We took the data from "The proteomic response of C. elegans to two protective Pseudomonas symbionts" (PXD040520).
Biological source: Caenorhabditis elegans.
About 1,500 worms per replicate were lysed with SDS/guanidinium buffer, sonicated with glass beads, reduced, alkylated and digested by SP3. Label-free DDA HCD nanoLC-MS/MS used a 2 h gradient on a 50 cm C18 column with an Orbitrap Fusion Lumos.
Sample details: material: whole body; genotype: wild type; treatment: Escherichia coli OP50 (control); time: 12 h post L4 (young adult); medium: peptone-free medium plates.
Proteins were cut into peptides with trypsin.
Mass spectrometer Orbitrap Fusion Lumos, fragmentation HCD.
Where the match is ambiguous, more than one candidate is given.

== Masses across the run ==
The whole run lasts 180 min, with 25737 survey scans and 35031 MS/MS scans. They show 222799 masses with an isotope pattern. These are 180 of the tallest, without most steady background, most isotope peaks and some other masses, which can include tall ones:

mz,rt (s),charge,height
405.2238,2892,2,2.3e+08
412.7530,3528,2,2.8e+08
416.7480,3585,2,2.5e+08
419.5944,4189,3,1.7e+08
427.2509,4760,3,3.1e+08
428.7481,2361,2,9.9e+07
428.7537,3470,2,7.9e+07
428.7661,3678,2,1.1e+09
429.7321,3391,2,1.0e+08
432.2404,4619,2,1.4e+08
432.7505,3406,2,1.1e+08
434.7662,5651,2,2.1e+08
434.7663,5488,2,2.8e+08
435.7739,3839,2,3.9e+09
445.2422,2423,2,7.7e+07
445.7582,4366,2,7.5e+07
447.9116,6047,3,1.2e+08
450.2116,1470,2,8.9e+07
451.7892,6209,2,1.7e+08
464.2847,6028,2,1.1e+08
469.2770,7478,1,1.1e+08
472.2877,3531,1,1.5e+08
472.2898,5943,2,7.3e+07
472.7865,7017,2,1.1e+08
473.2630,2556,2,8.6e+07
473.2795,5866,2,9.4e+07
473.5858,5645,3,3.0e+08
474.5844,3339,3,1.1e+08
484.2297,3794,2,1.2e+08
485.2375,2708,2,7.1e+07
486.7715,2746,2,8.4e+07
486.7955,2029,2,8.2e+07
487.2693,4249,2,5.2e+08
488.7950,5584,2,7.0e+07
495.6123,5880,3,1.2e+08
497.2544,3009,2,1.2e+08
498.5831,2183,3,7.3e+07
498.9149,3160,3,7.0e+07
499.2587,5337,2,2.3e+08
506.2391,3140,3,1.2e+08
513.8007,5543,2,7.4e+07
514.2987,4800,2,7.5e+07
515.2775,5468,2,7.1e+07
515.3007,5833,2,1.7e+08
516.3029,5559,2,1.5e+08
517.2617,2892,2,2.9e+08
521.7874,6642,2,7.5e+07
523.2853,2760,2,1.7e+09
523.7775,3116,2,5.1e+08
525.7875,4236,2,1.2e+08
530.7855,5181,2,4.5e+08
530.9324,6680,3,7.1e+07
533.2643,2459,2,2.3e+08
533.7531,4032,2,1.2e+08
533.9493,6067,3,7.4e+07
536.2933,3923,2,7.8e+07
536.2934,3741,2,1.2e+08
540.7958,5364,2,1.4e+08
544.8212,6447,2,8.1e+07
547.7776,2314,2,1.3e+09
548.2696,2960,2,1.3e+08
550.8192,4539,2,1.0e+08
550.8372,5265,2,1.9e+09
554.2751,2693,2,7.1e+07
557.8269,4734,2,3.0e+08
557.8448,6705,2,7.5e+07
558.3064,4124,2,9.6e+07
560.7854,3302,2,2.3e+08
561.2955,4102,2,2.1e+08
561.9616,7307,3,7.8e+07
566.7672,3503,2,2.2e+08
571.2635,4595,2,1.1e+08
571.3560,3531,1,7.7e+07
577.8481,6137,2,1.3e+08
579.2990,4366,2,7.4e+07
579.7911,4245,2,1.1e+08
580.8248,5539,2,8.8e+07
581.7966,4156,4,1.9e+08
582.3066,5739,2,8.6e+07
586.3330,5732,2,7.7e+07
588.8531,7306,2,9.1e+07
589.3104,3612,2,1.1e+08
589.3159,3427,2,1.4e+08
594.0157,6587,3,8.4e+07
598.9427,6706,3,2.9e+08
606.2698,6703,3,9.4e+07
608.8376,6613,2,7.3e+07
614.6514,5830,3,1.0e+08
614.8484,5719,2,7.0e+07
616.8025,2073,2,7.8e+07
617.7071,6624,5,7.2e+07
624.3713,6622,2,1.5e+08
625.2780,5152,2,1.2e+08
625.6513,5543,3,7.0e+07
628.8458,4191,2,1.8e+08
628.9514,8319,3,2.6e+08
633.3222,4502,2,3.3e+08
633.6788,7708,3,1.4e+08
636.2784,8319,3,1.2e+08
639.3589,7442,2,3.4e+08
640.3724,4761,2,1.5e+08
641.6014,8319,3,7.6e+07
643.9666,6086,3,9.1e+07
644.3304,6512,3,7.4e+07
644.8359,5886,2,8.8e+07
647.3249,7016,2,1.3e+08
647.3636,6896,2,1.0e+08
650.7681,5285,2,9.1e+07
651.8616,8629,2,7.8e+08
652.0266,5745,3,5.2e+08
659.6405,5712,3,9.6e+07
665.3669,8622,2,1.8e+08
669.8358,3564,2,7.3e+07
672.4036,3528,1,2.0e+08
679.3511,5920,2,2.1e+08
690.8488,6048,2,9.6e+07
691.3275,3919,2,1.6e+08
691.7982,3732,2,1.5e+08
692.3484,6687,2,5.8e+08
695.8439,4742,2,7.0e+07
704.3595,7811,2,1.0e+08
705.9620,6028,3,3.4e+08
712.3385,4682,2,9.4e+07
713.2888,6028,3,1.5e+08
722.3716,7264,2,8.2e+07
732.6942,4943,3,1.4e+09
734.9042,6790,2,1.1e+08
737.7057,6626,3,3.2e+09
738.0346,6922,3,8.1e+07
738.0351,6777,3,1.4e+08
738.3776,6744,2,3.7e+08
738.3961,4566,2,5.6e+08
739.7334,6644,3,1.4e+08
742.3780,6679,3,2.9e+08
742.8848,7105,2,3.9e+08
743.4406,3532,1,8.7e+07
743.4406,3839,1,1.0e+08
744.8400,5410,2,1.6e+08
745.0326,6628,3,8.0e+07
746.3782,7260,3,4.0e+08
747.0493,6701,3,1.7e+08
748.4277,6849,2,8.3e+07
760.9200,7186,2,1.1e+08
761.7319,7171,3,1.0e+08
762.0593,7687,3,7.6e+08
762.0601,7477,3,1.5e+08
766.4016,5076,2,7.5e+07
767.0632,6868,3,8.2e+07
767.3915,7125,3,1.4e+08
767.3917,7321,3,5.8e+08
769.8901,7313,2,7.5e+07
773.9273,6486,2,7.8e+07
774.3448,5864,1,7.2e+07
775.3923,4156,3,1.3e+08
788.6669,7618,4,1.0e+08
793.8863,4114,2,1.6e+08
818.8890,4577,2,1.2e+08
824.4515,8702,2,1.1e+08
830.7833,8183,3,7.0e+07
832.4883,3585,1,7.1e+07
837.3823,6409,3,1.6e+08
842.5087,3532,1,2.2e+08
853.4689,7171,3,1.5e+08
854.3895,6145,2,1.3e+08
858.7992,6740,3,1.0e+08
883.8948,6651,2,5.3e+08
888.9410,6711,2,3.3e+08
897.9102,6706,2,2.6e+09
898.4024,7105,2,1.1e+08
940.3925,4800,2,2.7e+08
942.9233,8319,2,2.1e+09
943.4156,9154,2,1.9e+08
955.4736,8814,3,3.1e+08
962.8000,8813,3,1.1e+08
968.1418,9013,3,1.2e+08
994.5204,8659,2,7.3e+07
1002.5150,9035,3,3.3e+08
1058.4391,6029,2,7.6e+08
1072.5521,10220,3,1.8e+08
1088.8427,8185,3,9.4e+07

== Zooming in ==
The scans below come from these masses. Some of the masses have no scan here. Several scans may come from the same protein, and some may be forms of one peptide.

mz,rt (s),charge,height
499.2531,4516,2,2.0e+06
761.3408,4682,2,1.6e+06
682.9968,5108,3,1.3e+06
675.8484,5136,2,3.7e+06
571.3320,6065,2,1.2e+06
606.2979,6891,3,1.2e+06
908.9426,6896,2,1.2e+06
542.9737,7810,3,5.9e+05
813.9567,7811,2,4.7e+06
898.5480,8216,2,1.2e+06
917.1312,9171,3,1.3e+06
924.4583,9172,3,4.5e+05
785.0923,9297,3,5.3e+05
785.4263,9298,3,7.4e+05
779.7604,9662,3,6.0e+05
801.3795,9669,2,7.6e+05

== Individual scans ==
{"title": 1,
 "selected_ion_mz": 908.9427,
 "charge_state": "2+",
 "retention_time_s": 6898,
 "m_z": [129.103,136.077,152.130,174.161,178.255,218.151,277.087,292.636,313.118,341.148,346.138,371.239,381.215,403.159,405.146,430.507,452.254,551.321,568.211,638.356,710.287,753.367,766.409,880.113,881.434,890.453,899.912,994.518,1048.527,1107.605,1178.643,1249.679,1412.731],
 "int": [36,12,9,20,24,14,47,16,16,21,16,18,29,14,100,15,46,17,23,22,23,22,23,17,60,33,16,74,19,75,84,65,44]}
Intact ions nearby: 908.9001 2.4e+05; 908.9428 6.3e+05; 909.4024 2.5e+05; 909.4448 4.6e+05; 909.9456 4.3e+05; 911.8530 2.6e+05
Interpreted peaks: 218.151 -> y2 +AK; 381.215 -> y3 +Y; 452.254 -> y4 +A; 551.321 -> y5 +V; 638.356 -> y6 +S; 766.409 -> y7 +Q; 881.434 -> y8 +D; 994.518 -> y9 +I; 1107.605 -> y10 +L; 1178.643 -> y11 +A; 1249.679 -> y12 +A; 1412.731 -> y13 +Y; 277.087 -> b2 +M(ox)E; 405.146 -> b3 +Q; 568.211 -> b4 +Y; 710.287 -> b6 +AA; 129.103 -> y1-H2O; 341.148 -> b3-CH4SO; 136.077 -> immonium Y
Top candidate: M(ox)EQYAALIDQSVAYAK
P(correct): 99%
Competing matches: nothing close
From: Transaldolase (tald-1, Q966C7)

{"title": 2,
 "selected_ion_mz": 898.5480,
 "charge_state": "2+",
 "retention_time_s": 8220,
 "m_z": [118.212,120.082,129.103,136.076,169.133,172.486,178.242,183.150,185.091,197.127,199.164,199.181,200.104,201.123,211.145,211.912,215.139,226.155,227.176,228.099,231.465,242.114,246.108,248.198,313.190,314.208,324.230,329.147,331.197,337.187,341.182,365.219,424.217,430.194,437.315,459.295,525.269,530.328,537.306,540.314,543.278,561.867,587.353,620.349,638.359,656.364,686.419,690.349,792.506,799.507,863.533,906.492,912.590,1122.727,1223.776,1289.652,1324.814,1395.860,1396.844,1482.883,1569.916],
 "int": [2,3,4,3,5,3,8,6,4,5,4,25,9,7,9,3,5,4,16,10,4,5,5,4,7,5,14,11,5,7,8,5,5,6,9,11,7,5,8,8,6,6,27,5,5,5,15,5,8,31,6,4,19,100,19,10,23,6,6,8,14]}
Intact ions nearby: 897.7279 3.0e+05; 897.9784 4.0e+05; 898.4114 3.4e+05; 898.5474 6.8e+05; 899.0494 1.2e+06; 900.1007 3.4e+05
Interpreted peaks: 459.295 -> y4; 530.328 -> y5 +A; 587.353 -> y6 +G; 686.419 -> y7 +V; 799.507 -> y8 +I; 912.590 -> y9 +I; 1122.727 -> y11 +PL; 561.867 -> y11^2; 1223.776 -> y12 +T; 1324.814 -> y13 +T; 1395.860 -> y14 +A; 1482.883 -> y15 +S; 1569.916 -> y16 +S; 227.176 -> b2 +IL; 314.208 -> b3 +S; 129.103 -> y1-H2O; 656.364 -> b7-H2O; 199.181 -> a2; 183.150 -> internal PL-CO; 200.104 -> internal AQ; 201.123 -> internal LS; 211.145 -> internal PL; 228.099 -> internal SSA-H2O; 246.108 -> internal SSA; 313.190 -> internal QAL; 324.230 -> internal PLI; 437.315 -> internal PLII
Top candidate: ILSSATTPLIIVGAQALK
P(correct): 99%
Competing matches: nothing close
From: NADH-ubiquinone oxidoreductase 75 kDa subunit, mitochondrial (nuo-5, Q9N4Y8)

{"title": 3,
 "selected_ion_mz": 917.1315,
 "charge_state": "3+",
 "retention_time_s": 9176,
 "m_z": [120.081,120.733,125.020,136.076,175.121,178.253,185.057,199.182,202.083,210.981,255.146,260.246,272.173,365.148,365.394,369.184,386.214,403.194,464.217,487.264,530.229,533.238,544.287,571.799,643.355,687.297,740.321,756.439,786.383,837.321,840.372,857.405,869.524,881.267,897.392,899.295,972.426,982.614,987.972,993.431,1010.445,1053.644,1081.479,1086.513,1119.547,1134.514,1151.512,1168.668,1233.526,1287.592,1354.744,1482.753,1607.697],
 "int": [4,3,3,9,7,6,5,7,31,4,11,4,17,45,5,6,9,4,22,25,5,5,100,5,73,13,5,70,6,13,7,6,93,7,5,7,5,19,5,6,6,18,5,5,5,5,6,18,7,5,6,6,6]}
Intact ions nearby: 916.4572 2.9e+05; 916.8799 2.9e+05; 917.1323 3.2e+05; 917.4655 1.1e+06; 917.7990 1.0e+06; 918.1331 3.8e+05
Interpreted peaks: 175.121 -> y1 +R; 272.173 -> y2 +P; 386.214 -> y3 +N; 487.264 -> y4 +T; 544.287 -> y5 +G; 643.355 -> y6 +V; 756.439 -> y7 +L; 869.524 -> y8 +L; 982.614 -> y9 +I; 1053.644 -> y10 +A; 1168.668 -> y11 +D; 202.083 -> b2 +SN; 365.148 -> b3 +Y; 464.217 -> b4 +V; 255.146 -> y2-NH3; 369.184 -> y3-NH3; 185.057 -> b2-NH3; 993.431 -> b9-NH3; 1151.512 -> b11-NH3; 120.081 -> immonium F; 136.076 -> immonium Y
Top candidate: SNYVFNDGIASVENADAILLVGTNPR
P(correct): 99%
Competing matches: nothing close
From: NADH-ubiquinone oxidoreductase 75 kDa subunit, mitochondrial (nuo-5, Q9N4Y8)

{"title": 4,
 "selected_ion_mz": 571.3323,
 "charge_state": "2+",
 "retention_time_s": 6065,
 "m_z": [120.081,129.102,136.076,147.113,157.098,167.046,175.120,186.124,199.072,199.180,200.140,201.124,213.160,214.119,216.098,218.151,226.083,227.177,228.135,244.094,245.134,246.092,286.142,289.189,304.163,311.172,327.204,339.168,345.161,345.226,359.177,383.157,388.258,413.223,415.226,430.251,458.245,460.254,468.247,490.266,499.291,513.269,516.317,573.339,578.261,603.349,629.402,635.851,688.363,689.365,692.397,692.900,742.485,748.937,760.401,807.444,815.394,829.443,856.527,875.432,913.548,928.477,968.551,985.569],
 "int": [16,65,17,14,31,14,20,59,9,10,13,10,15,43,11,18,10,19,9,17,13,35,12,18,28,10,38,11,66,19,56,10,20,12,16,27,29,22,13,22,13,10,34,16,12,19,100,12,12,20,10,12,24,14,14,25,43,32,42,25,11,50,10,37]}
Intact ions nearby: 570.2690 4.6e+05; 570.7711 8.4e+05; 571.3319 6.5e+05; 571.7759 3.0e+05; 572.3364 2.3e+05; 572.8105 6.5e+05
Interpreted peaks: 147.113 -> y1 +K; 218.151 -> y2 +A; 289.189 -> y3 +A; 388.258 -> y4 +V; 516.317 -> y5 +Q; 629.402 -> y6 +L; 742.485 -> y7 +I; 856.527 -> y8 +N; 985.569 -> y9 +E; 157.098 -> b2 +GV; 286.142 -> b3 +E; 513.269 -> b5 +NI; 200.140 -> y2-H2O; 201.124 -> y2-NH3; 499.291 -> y5-NH3; 968.551 -> y9-NH3; 383.157 -> b4-NH3; 129.102 -> a2
Top candidate: GVENILQVAAK
P(correct): 99%
Competing matches: nothing close
From: L-threonine 3-dehydrogenase, mitochondrial (CELE_F08F3.4, Q22945)

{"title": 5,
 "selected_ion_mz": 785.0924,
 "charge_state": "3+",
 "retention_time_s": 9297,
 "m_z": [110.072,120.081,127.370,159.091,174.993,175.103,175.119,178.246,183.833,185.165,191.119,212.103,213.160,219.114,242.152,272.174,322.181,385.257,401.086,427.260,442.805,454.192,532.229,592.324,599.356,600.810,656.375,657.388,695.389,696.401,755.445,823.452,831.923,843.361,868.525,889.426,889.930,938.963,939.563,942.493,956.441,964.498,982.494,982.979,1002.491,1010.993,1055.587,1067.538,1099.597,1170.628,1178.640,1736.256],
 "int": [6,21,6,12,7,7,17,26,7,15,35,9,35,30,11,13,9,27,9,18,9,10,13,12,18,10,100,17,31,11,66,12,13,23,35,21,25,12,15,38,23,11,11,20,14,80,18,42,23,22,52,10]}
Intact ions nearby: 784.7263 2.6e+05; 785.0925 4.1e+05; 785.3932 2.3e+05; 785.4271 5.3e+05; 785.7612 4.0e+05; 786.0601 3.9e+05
Interpreted peaks: 175.119 -> y1 +R; 272.174 -> y2 +P; 385.257 -> y3 +I; 599.356 -> y5 +VD; 656.375 -> y6 +G; 755.445 -> y7 +V; 868.525 -> y8 +L; 939.563 -> y9 +A; 1099.597 -> y10 +C(cam); 1170.628 -> y11 +A; 213.160 -> b2 +VL; 427.260 -> b4 +VD; 942.493 -> b9; 1055.587 -> b10 +L; 185.165 -> a2; 242.152 -> internal LQ
Top candidate: VLVDPGM(ox)TILQAC(cam)ALVGVDIPR
P(correct): 99%
Competing matches: nothing close
From: NADH-ubiquinone oxidoreductase 75 kDa subunit, mitochondrial (nuo-5, Q9N4Y8)

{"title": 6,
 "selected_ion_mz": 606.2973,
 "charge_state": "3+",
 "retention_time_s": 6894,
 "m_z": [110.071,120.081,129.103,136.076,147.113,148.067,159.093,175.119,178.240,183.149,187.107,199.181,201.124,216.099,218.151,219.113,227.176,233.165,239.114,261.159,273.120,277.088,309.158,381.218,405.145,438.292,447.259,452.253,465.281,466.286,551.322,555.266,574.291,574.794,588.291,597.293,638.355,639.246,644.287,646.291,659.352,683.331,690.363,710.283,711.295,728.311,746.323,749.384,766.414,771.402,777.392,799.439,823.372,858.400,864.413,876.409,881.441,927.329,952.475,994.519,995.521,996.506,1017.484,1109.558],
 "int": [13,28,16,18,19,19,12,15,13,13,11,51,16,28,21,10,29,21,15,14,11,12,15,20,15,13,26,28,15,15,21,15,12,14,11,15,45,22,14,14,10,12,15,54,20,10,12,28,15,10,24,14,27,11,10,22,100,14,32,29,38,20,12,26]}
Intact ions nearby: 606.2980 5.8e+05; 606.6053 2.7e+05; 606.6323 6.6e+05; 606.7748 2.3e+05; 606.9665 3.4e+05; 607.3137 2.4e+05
The same neutral mass as scan 1, in a different charge state and at about the same time. The peaks in common include that scan's y2, y3, y4, y5, y6, y7, y8 and y9.
Interpreted peaks: 147.113 -> y1 +K; 218.151 -> y2 +A; 381.218 -> y3 +Y; 452.253 -> y4 +A; 551.322 -> y5 +V; 638.355 -> y6 +S; 766.414 -> y7 +Q; 881.441 -> y8 +D; 994.519 -> y9 +I; 277.088 -> b2 +M(ox)E; 405.145 -> b3 +Q; 639.246 -> b5 +YA; 710.283 -> b6 +A; 823.372 -> b7 +L; 129.103 -> y1-H2O; 201.124 -> y2-NH3; 749.384 -> y7-NH3; 864.413 -> y8-NH3; 646.291 -> b6-CH4SO; 136.076 -> immonium Y
Top candidate: M(ox)EQYAALIDQSVAYAK
P(correct): 99%
Competing matches: nothing close
From: Transaldolase (tald-1, Q966C7)

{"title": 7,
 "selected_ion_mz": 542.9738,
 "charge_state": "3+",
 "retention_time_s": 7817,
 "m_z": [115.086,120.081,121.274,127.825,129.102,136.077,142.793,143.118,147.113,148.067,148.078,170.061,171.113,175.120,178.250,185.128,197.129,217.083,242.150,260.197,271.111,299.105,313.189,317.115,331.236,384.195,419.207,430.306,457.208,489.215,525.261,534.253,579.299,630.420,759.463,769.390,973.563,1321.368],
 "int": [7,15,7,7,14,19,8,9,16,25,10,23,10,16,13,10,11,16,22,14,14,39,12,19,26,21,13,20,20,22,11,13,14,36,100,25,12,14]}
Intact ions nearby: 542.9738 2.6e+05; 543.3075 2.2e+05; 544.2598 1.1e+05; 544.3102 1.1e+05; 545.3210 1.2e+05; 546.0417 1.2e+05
Interpreted peaks: 147.113 -> y1 +K; 260.197 -> y2 +L; 331.236 -> y3 +A; 430.306 -> y4 +V; 630.420 -> y6 +SL; 759.463 -> y7 +E; 973.563 -> y9 +DV; 242.150 -> b3 +AAV; 313.189 -> b4 +A; 769.390 -> b9; 129.102 -> y1-H2O; 115.086 -> a2; 143.118 -> internal AV-CO; 171.113 -> internal AV; 185.128 -> internal AL; 217.083 -> internal ES
Top candidate: AAVAGGLNDVESLVALK
P(correct): 99%
Competing matches: nothing close
From: NADH-ubiquinone oxidoreductase 75 kDa subunit, mitochondrial (nuo-5, Q9N4Y8)

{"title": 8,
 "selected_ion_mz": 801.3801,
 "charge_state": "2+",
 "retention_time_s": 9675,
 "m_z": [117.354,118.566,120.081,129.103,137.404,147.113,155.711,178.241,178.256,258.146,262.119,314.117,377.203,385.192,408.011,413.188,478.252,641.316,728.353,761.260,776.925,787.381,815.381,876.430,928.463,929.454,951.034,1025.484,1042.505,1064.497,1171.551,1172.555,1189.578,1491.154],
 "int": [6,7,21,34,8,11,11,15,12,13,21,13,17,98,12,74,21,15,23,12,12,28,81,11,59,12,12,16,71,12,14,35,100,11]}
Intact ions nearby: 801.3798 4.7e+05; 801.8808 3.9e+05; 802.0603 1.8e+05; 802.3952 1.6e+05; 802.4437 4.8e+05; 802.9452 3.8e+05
Interpreted peaks: 147.113 -> y1 +K; 377.203 -> y3 +TE; 478.252 -> y4 +T; 641.316 -> y5 +Y; 728.353 -> y6 +S; 815.381 -> y7 +S; 928.463 -> y8 +L; 1042.505 -> y9 +N; 1189.578 -> y10 +F; 314.117 -> b3 +C(pyrocam)LG; 413.188 -> b4 +V; 787.381 -> b7 +FNL; 129.103 -> y1-H2O; 258.146 -> y2-H2O; 1025.484 -> y9-NH3; 1172.555 -> y10-NH3; 385.192 -> a4; 262.119 -> internal FN; 120.081 -> immonium F
Top candidate: C(pyrocam)LGVFNLSSYTTEK
P(correct): 70%
Competing matches: nothing close
From: RRM domain-containing protein (rsp-8, Q9XTZ2), if the peptide is right

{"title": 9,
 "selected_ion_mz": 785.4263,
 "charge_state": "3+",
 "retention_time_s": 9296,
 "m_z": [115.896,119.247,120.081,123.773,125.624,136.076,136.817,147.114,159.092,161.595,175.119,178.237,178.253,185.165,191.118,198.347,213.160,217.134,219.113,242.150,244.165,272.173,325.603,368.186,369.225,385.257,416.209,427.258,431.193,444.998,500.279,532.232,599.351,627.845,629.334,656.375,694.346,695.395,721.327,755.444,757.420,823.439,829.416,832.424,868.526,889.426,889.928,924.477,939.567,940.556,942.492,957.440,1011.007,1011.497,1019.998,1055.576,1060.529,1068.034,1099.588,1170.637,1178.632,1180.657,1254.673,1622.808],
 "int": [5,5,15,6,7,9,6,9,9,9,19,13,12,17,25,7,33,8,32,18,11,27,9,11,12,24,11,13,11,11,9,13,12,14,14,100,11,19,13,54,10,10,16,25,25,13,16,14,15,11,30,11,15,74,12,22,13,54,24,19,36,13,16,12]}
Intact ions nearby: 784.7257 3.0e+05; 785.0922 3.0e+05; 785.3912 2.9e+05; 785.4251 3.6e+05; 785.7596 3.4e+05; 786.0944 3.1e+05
Interpreted peaks: 175.119 -> y1 +R; 272.173 -> y2 +P; 385.257 -> y3 +I; 500.279 -> y4 +D; 599.351 -> y5 +V; 656.375 -> y6 +G; 755.444 -> y7 +V; 868.526 -> y8 +L; 939.567 -> y9 +A; 1099.588 -> y10 +C(cam); 1170.637 -> y11 +A; 213.160 -> b2 +VL; 427.258 -> b4 +VD; 829.416 -> b8; 942.492 -> b9 +I; 1055.576 -> b10 +L; 1254.673 -> b12 +QA; 369.225 -> y7-H2O^2; 924.477 -> b9-H2O; 185.165 -> a2; 242.150 -> internal LQ; 629.334 -> internal P(ox)GMTIL
Top candidate: VLVDP(ox)GMTILQAC(cam)ALVGVDIPR at M+1
P(correct): 50%
Competing matches: VLVDPGM(ox)TILQAC(cam)ALVGVDIPR at M+1 [45%]
The fragments leave the site open.
From: NADH-ubiquinone oxidoreductase 75 kDa subunit, mitochondrial (nuo-5, Q9N4Y8)

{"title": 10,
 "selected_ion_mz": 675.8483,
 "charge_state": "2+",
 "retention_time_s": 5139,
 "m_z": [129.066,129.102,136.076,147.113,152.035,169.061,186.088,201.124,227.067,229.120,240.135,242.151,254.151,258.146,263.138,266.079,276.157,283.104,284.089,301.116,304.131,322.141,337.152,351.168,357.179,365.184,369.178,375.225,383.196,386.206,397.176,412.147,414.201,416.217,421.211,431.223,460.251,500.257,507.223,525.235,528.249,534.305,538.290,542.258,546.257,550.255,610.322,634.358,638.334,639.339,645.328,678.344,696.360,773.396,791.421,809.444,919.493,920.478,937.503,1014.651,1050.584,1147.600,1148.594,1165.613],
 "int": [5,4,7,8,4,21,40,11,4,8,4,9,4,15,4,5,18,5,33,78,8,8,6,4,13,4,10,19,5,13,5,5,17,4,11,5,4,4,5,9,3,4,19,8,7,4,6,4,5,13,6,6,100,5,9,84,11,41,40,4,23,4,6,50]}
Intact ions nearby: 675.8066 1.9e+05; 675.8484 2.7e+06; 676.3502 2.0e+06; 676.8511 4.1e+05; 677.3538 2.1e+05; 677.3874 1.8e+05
Interpreted peaks: 147.113 -> y1 +K; 276.157 -> y2 +E; 375.225 -> y3 +V; 538.290 -> y4 +Y; 639.339 -> y5 +T; 696.360 -> y6 +G; 809.444 -> y7 +I; 937.503 -> y8 +Q; 1050.584 -> y9 +L; 1165.613 -> y10 +D; 186.088 -> b2 +GQ; 301.116 -> b3 +D; 414.201 -> b4 +L; 542.258 -> b5 +Q; 129.102 -> y1-H2O; 258.146 -> y2-H2O; 678.344 -> y6-H2O; 919.493 -> y8-H2O; 920.478 -> y8-NH3; 460.251 -> y8-H2O^2; 1147.600 -> y10-H2O; 1148.594 -> y10-NH3; 638.334 -> y11-H2O^2; 169.061 -> b2-NH3; 283.104 -> b3-H2O; 284.089 -> b3-NH3; 397.176 -> b4-NH3; 525.235 -> b5-NH3; 386.206 -> a4; 201.124 -> internal DL-CO; 229.120 -> internal DL; 242.151 -> internal LQ; 263.138 -> internal YV; 304.131 -> internal GTY-H2O; 322.141 -> internal GTY; 357.179 -> internal QDL; 421.211 -> internal GTYV; 136.076 -> immonium Y
Top candidate: GQDLQIGTYVEK
P(correct): 99%
Competing matches: nothing close
From: NADH-ubiquinone oxidoreductase 75 kDa subunit, mitochondrial (nuo-5, Q9N4Y8)

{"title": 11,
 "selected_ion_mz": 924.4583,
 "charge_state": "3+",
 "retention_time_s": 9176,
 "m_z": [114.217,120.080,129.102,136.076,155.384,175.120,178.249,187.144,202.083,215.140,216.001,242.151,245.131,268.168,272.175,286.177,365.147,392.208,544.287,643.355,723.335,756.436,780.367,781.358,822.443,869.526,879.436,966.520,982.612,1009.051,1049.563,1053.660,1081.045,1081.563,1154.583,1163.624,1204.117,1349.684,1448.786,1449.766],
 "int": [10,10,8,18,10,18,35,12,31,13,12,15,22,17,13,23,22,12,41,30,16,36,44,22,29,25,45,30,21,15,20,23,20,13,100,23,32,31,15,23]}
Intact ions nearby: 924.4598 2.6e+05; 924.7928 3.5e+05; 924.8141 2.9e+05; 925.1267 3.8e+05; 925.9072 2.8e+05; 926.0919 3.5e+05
Against scan 3, the neutral mass is about 21.98 Da heavier. Shared peaks include that scan's y1, y2, y5, y6, y7, y8, y9 and y10.
Interpreted peaks: 175.120 -> y1 +R; 272.175 -> y2 +P; 544.287 -> y5 +GTN; 643.355 -> y6 +V; 756.436 -> y7 +L; 869.526 -> y8 +L; 982.612 -> y9 +I; 1053.660 -> y10 +A; 966.520 -> y19^2; 1081.045 -> y21^2 +ND; 1154.583 -> y22^2 +F; 1204.117 -> y23^2 +V; 202.083 -> b2 +SN; 365.147 -> b3 +Y; 242.151 -> internal GIA; 120.080 -> immonium F; 136.076 -> immonium Y
Top candidate: SNYVFNDGIASVENADAILLVGTNPR and a sodium ion in place of a proton (+21.982 Da), position not fixed by the fragments
P(correct): 90%
Competing matches: nothing close
From: NADH-ubiquinone oxidoreductase 75 kDa subunit, mitochondrial (nuo-5, Q9N4Y8)

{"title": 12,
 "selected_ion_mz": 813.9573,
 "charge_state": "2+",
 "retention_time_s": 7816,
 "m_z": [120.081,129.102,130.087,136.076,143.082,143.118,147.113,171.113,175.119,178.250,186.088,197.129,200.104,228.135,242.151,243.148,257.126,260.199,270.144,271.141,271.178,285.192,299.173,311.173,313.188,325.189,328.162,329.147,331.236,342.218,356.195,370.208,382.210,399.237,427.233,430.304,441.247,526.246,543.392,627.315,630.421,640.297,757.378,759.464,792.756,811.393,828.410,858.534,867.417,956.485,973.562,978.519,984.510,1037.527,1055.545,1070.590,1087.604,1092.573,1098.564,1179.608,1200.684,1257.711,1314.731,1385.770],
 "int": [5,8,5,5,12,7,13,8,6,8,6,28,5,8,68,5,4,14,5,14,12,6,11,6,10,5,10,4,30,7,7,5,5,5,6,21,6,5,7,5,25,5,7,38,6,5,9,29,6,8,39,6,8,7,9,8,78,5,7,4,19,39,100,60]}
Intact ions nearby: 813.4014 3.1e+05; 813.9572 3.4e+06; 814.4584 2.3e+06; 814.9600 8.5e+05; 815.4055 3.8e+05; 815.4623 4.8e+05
The same neutral mass as scan 7, at another charge and at about the same time. The peaks in common include that scan's b4, y1, y2, y3, y4, y6, y7 and y9.
Interpreted peaks: 147.113 -> y1 +K; 260.199 -> y2 +L; 331.236 -> y3 +A; 430.304 -> y4 +V; 543.392 -> y5 +L; 630.421 -> y6 +S; 759.464 -> y7 +E; 858.534 -> y8 +V; 973.562 -> y9 +D; 1087.604 -> y10 +N; 1200.684 -> y11 +L; 1257.711 -> y12 +G; 1314.731 -> y13 +G; 1385.770 -> y14 +A; 143.082 -> b2 +AA; 242.151 -> b3 +V; 313.188 -> b4 +A; 370.208 -> b5 +G; 427.233 -> b6 +G; 129.102 -> y1-H2O; 130.087 -> y1-NH3; 1179.608 -> b13-H2O; 285.192 -> a4; 399.237 -> a6; 143.118 -> internal AV-CO; 171.113 -> internal AV; 186.088 -> internal AGG; 228.135 -> internal LN; 299.173 -> internal AVAG; 329.147 -> internal NDV
Top candidate: AAVAGGLNDVESLVALK
P(correct): 99%
Competing matches: nothing close
From: NADH-ubiquinone oxidoreductase 75 kDa subunit, mitochondrial (nuo-5, Q9N4Y8)

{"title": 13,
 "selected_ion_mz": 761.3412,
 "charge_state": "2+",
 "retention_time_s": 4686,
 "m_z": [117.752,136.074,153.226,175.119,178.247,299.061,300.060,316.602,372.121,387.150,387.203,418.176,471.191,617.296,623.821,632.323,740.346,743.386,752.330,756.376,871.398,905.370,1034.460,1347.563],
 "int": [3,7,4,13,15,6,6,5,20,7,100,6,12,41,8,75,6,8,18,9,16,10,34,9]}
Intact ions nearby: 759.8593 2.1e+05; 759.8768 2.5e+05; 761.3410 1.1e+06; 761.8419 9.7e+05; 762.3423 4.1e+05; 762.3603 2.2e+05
Interpreted peaks: 175.119 -> y1 +R; 617.296 -> y6; 387.203 -> y7^2 +R; 632.323 -> y11^2; 372.121 -> b3 +C(pyrocam)DL; 471.191 -> b4 +V; 905.370 -> b7 +YDR; 1347.563 -> b12; 756.376 -> y7-NH3; 871.398 -> y8-NH3; 1034.460 -> y9-NH3; 623.821 -> y11-NH3^2; 752.330 -> precursor-H2O^2; 136.074 -> immonium Y
Top candidate: C(pyrocam)DLVYDRPSGNSR
P(correct): 75%
Competing matches: nothing close
From: RRM domain-containing protein (rsp-8, Q9XTZ2), if the peptide is right

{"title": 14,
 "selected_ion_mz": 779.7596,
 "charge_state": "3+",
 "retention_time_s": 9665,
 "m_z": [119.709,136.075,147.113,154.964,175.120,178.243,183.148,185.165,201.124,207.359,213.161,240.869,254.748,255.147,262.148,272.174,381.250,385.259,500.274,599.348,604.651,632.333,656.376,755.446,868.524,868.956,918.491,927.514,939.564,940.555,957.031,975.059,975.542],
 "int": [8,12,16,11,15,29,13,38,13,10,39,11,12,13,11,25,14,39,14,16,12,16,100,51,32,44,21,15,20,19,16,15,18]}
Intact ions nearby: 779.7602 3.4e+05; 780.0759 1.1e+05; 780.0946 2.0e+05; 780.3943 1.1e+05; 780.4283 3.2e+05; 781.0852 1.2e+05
Compared with scan 5, the neutral mass is about 16.00 Da lighter. The peaks in common include that scan's y1, y2, y3, y5, y6, y7, y8 and y9.
Interpreted peaks: 175.120 -> y1 +R; 272.174 -> y2 +P; 385.259 -> y3 +I; 500.274 -> y4 +D; 599.348 -> y5 +V; 656.376 -> y6 +G; 755.446 -> y7 +V; 868.524 -> y8 +L; 939.564 -> y9 +A; 213.161 -> b2 +VL; 255.147 -> y2-NH3; 185.165 -> a2
Top candidate: VLVDPGMTILQAC(cam)ALVGVDIPR
P(correct): 90%
Competing matches: nothing close
From: NADH-ubiquinone oxidoreductase 75 kDa subunit, mitochondrial (nuo-5, Q9N4Y8)

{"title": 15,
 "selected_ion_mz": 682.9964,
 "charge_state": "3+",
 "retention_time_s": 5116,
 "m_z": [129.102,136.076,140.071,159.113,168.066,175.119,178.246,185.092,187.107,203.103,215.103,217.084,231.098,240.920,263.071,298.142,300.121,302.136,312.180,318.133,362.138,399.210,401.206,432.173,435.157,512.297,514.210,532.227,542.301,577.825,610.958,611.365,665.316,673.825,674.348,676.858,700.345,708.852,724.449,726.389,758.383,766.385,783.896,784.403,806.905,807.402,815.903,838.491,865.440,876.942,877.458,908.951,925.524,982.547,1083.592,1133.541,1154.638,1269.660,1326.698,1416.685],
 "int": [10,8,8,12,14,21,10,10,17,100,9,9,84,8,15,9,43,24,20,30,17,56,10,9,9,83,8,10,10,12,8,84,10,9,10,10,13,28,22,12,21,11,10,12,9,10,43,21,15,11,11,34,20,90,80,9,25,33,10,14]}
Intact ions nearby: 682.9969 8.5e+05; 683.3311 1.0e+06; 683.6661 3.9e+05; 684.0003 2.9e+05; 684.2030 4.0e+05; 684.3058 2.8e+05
Interpreted peaks: 175.119 -> y1 +R; 312.180 -> y2 +H; 399.210 -> y3 +S; 512.297 -> y4 +L; 611.365 -> y5 +V; 724.449 -> y6 +I; 838.491 -> y7 +N; 925.524 -> y8 +S; 982.547 -> y9 +G; 1083.592 -> y10 +T; 542.301 -> y10^2; 1154.638 -> y11 +A; 577.825 -> y11^2; 1269.660 -> y12 +D; 1416.685 -> y13 +M(ox); 708.852 -> y13^2; 758.383 -> y14^2 +V; 815.903 -> y15^2 +D; 865.440 -> y16^2 +V; 908.951 -> y17^2 +S; 231.098 -> b2 +TE; 318.133 -> b3 +S; 532.227 -> b5 +VD; 700.345 -> y13-NH3^2; 726.389 -> y14-CH4SO^2; 783.896 -> y15-CH4SO^2; 806.905 -> y15-H2O^2; 300.121 -> b3-H2O; 514.210 -> b5-H2O; 203.103 -> a2; 159.113 -> internal SV-CO; 187.107 -> internal SV; 215.103 -> internal VD; 217.084 -> internal ES; 263.071 -> internal M(ox)D; 302.136 -> internal SVD; 362.138 -> internal DVM(ox); 401.206 -> internal SVDV; 435.157 -> internal M(ox)DAT; 784.403 -> y15-CH4SO^2 13C; 807.402 -> y15-H2O^2 13C
Top candidate: TESVDVM(ox)DATGSNIVLSHR
P(correct): 99%
Competing matches: nothing close
From: NADH-ubiquinone oxidoreductase 75 kDa subunit, mitochondrial (nuo-5, Q9N4Y8)

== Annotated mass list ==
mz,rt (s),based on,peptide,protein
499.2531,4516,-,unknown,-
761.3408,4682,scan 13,C(pyrocam)DLVYDRPSGNSR (uncertain),"rsp-8, if the peptide is right"
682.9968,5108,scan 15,TESVDVM(ox)DATGSNIVLSHR,nuo-5
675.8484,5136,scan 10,GQDLQIGTYVEK,nuo-5
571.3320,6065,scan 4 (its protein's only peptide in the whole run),GVENILQVAAK,"L-threonine 3-dehydrogenase, mitochondrial (Q22945) (rests on one peptide)"
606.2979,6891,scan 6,M(ox)EQYAALIDQSVAYAK,tald-1
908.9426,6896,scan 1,M(ox)EQYAALIDQSVAYAK,tald-1
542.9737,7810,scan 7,AAVAGGLNDVESLVALK,nuo-5
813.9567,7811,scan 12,AAVAGGLNDVESLVALK,nuo-5
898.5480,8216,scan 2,ILSSATTPLIIVGAQALK,nuo-5
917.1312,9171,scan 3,SNYVFNDGIASVENADAILLVGTNPR,nuo-5
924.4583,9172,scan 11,"SNYVFNDGIASVENADAILLVGTNPR and a sodium ion in place of a proton (+21.982 Da), position not fixed by the fragments",nuo-5
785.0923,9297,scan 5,VLVDPGM(ox)TILQAC(cam)ALVGVDIPR,nuo-5
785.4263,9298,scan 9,VLVDP(ox)GMTILQAC(cam)ALVGVDIPR at M+1 (site uncertain),nuo-5
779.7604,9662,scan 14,VLVDPGMTILQAC(cam)ALVGVDIPR,nuo-5
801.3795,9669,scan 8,C(pyrocam)LGVFNLSSYTTEK (uncertain),"rsp-8, if the peptide is right"

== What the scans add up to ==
- Scans 2, 3, 5, 7, 9, 10, 11, 12, 14 and 15: 6 peptides of NADH-ubiquinone oxidoreductase 75 kDa subunit, mitochondrial (nuo-5, Q9N4Y8). These scans cover residues 41-62, 204-215, 251-269, 342-358, 387-412 and 469-486 of its 729 residues.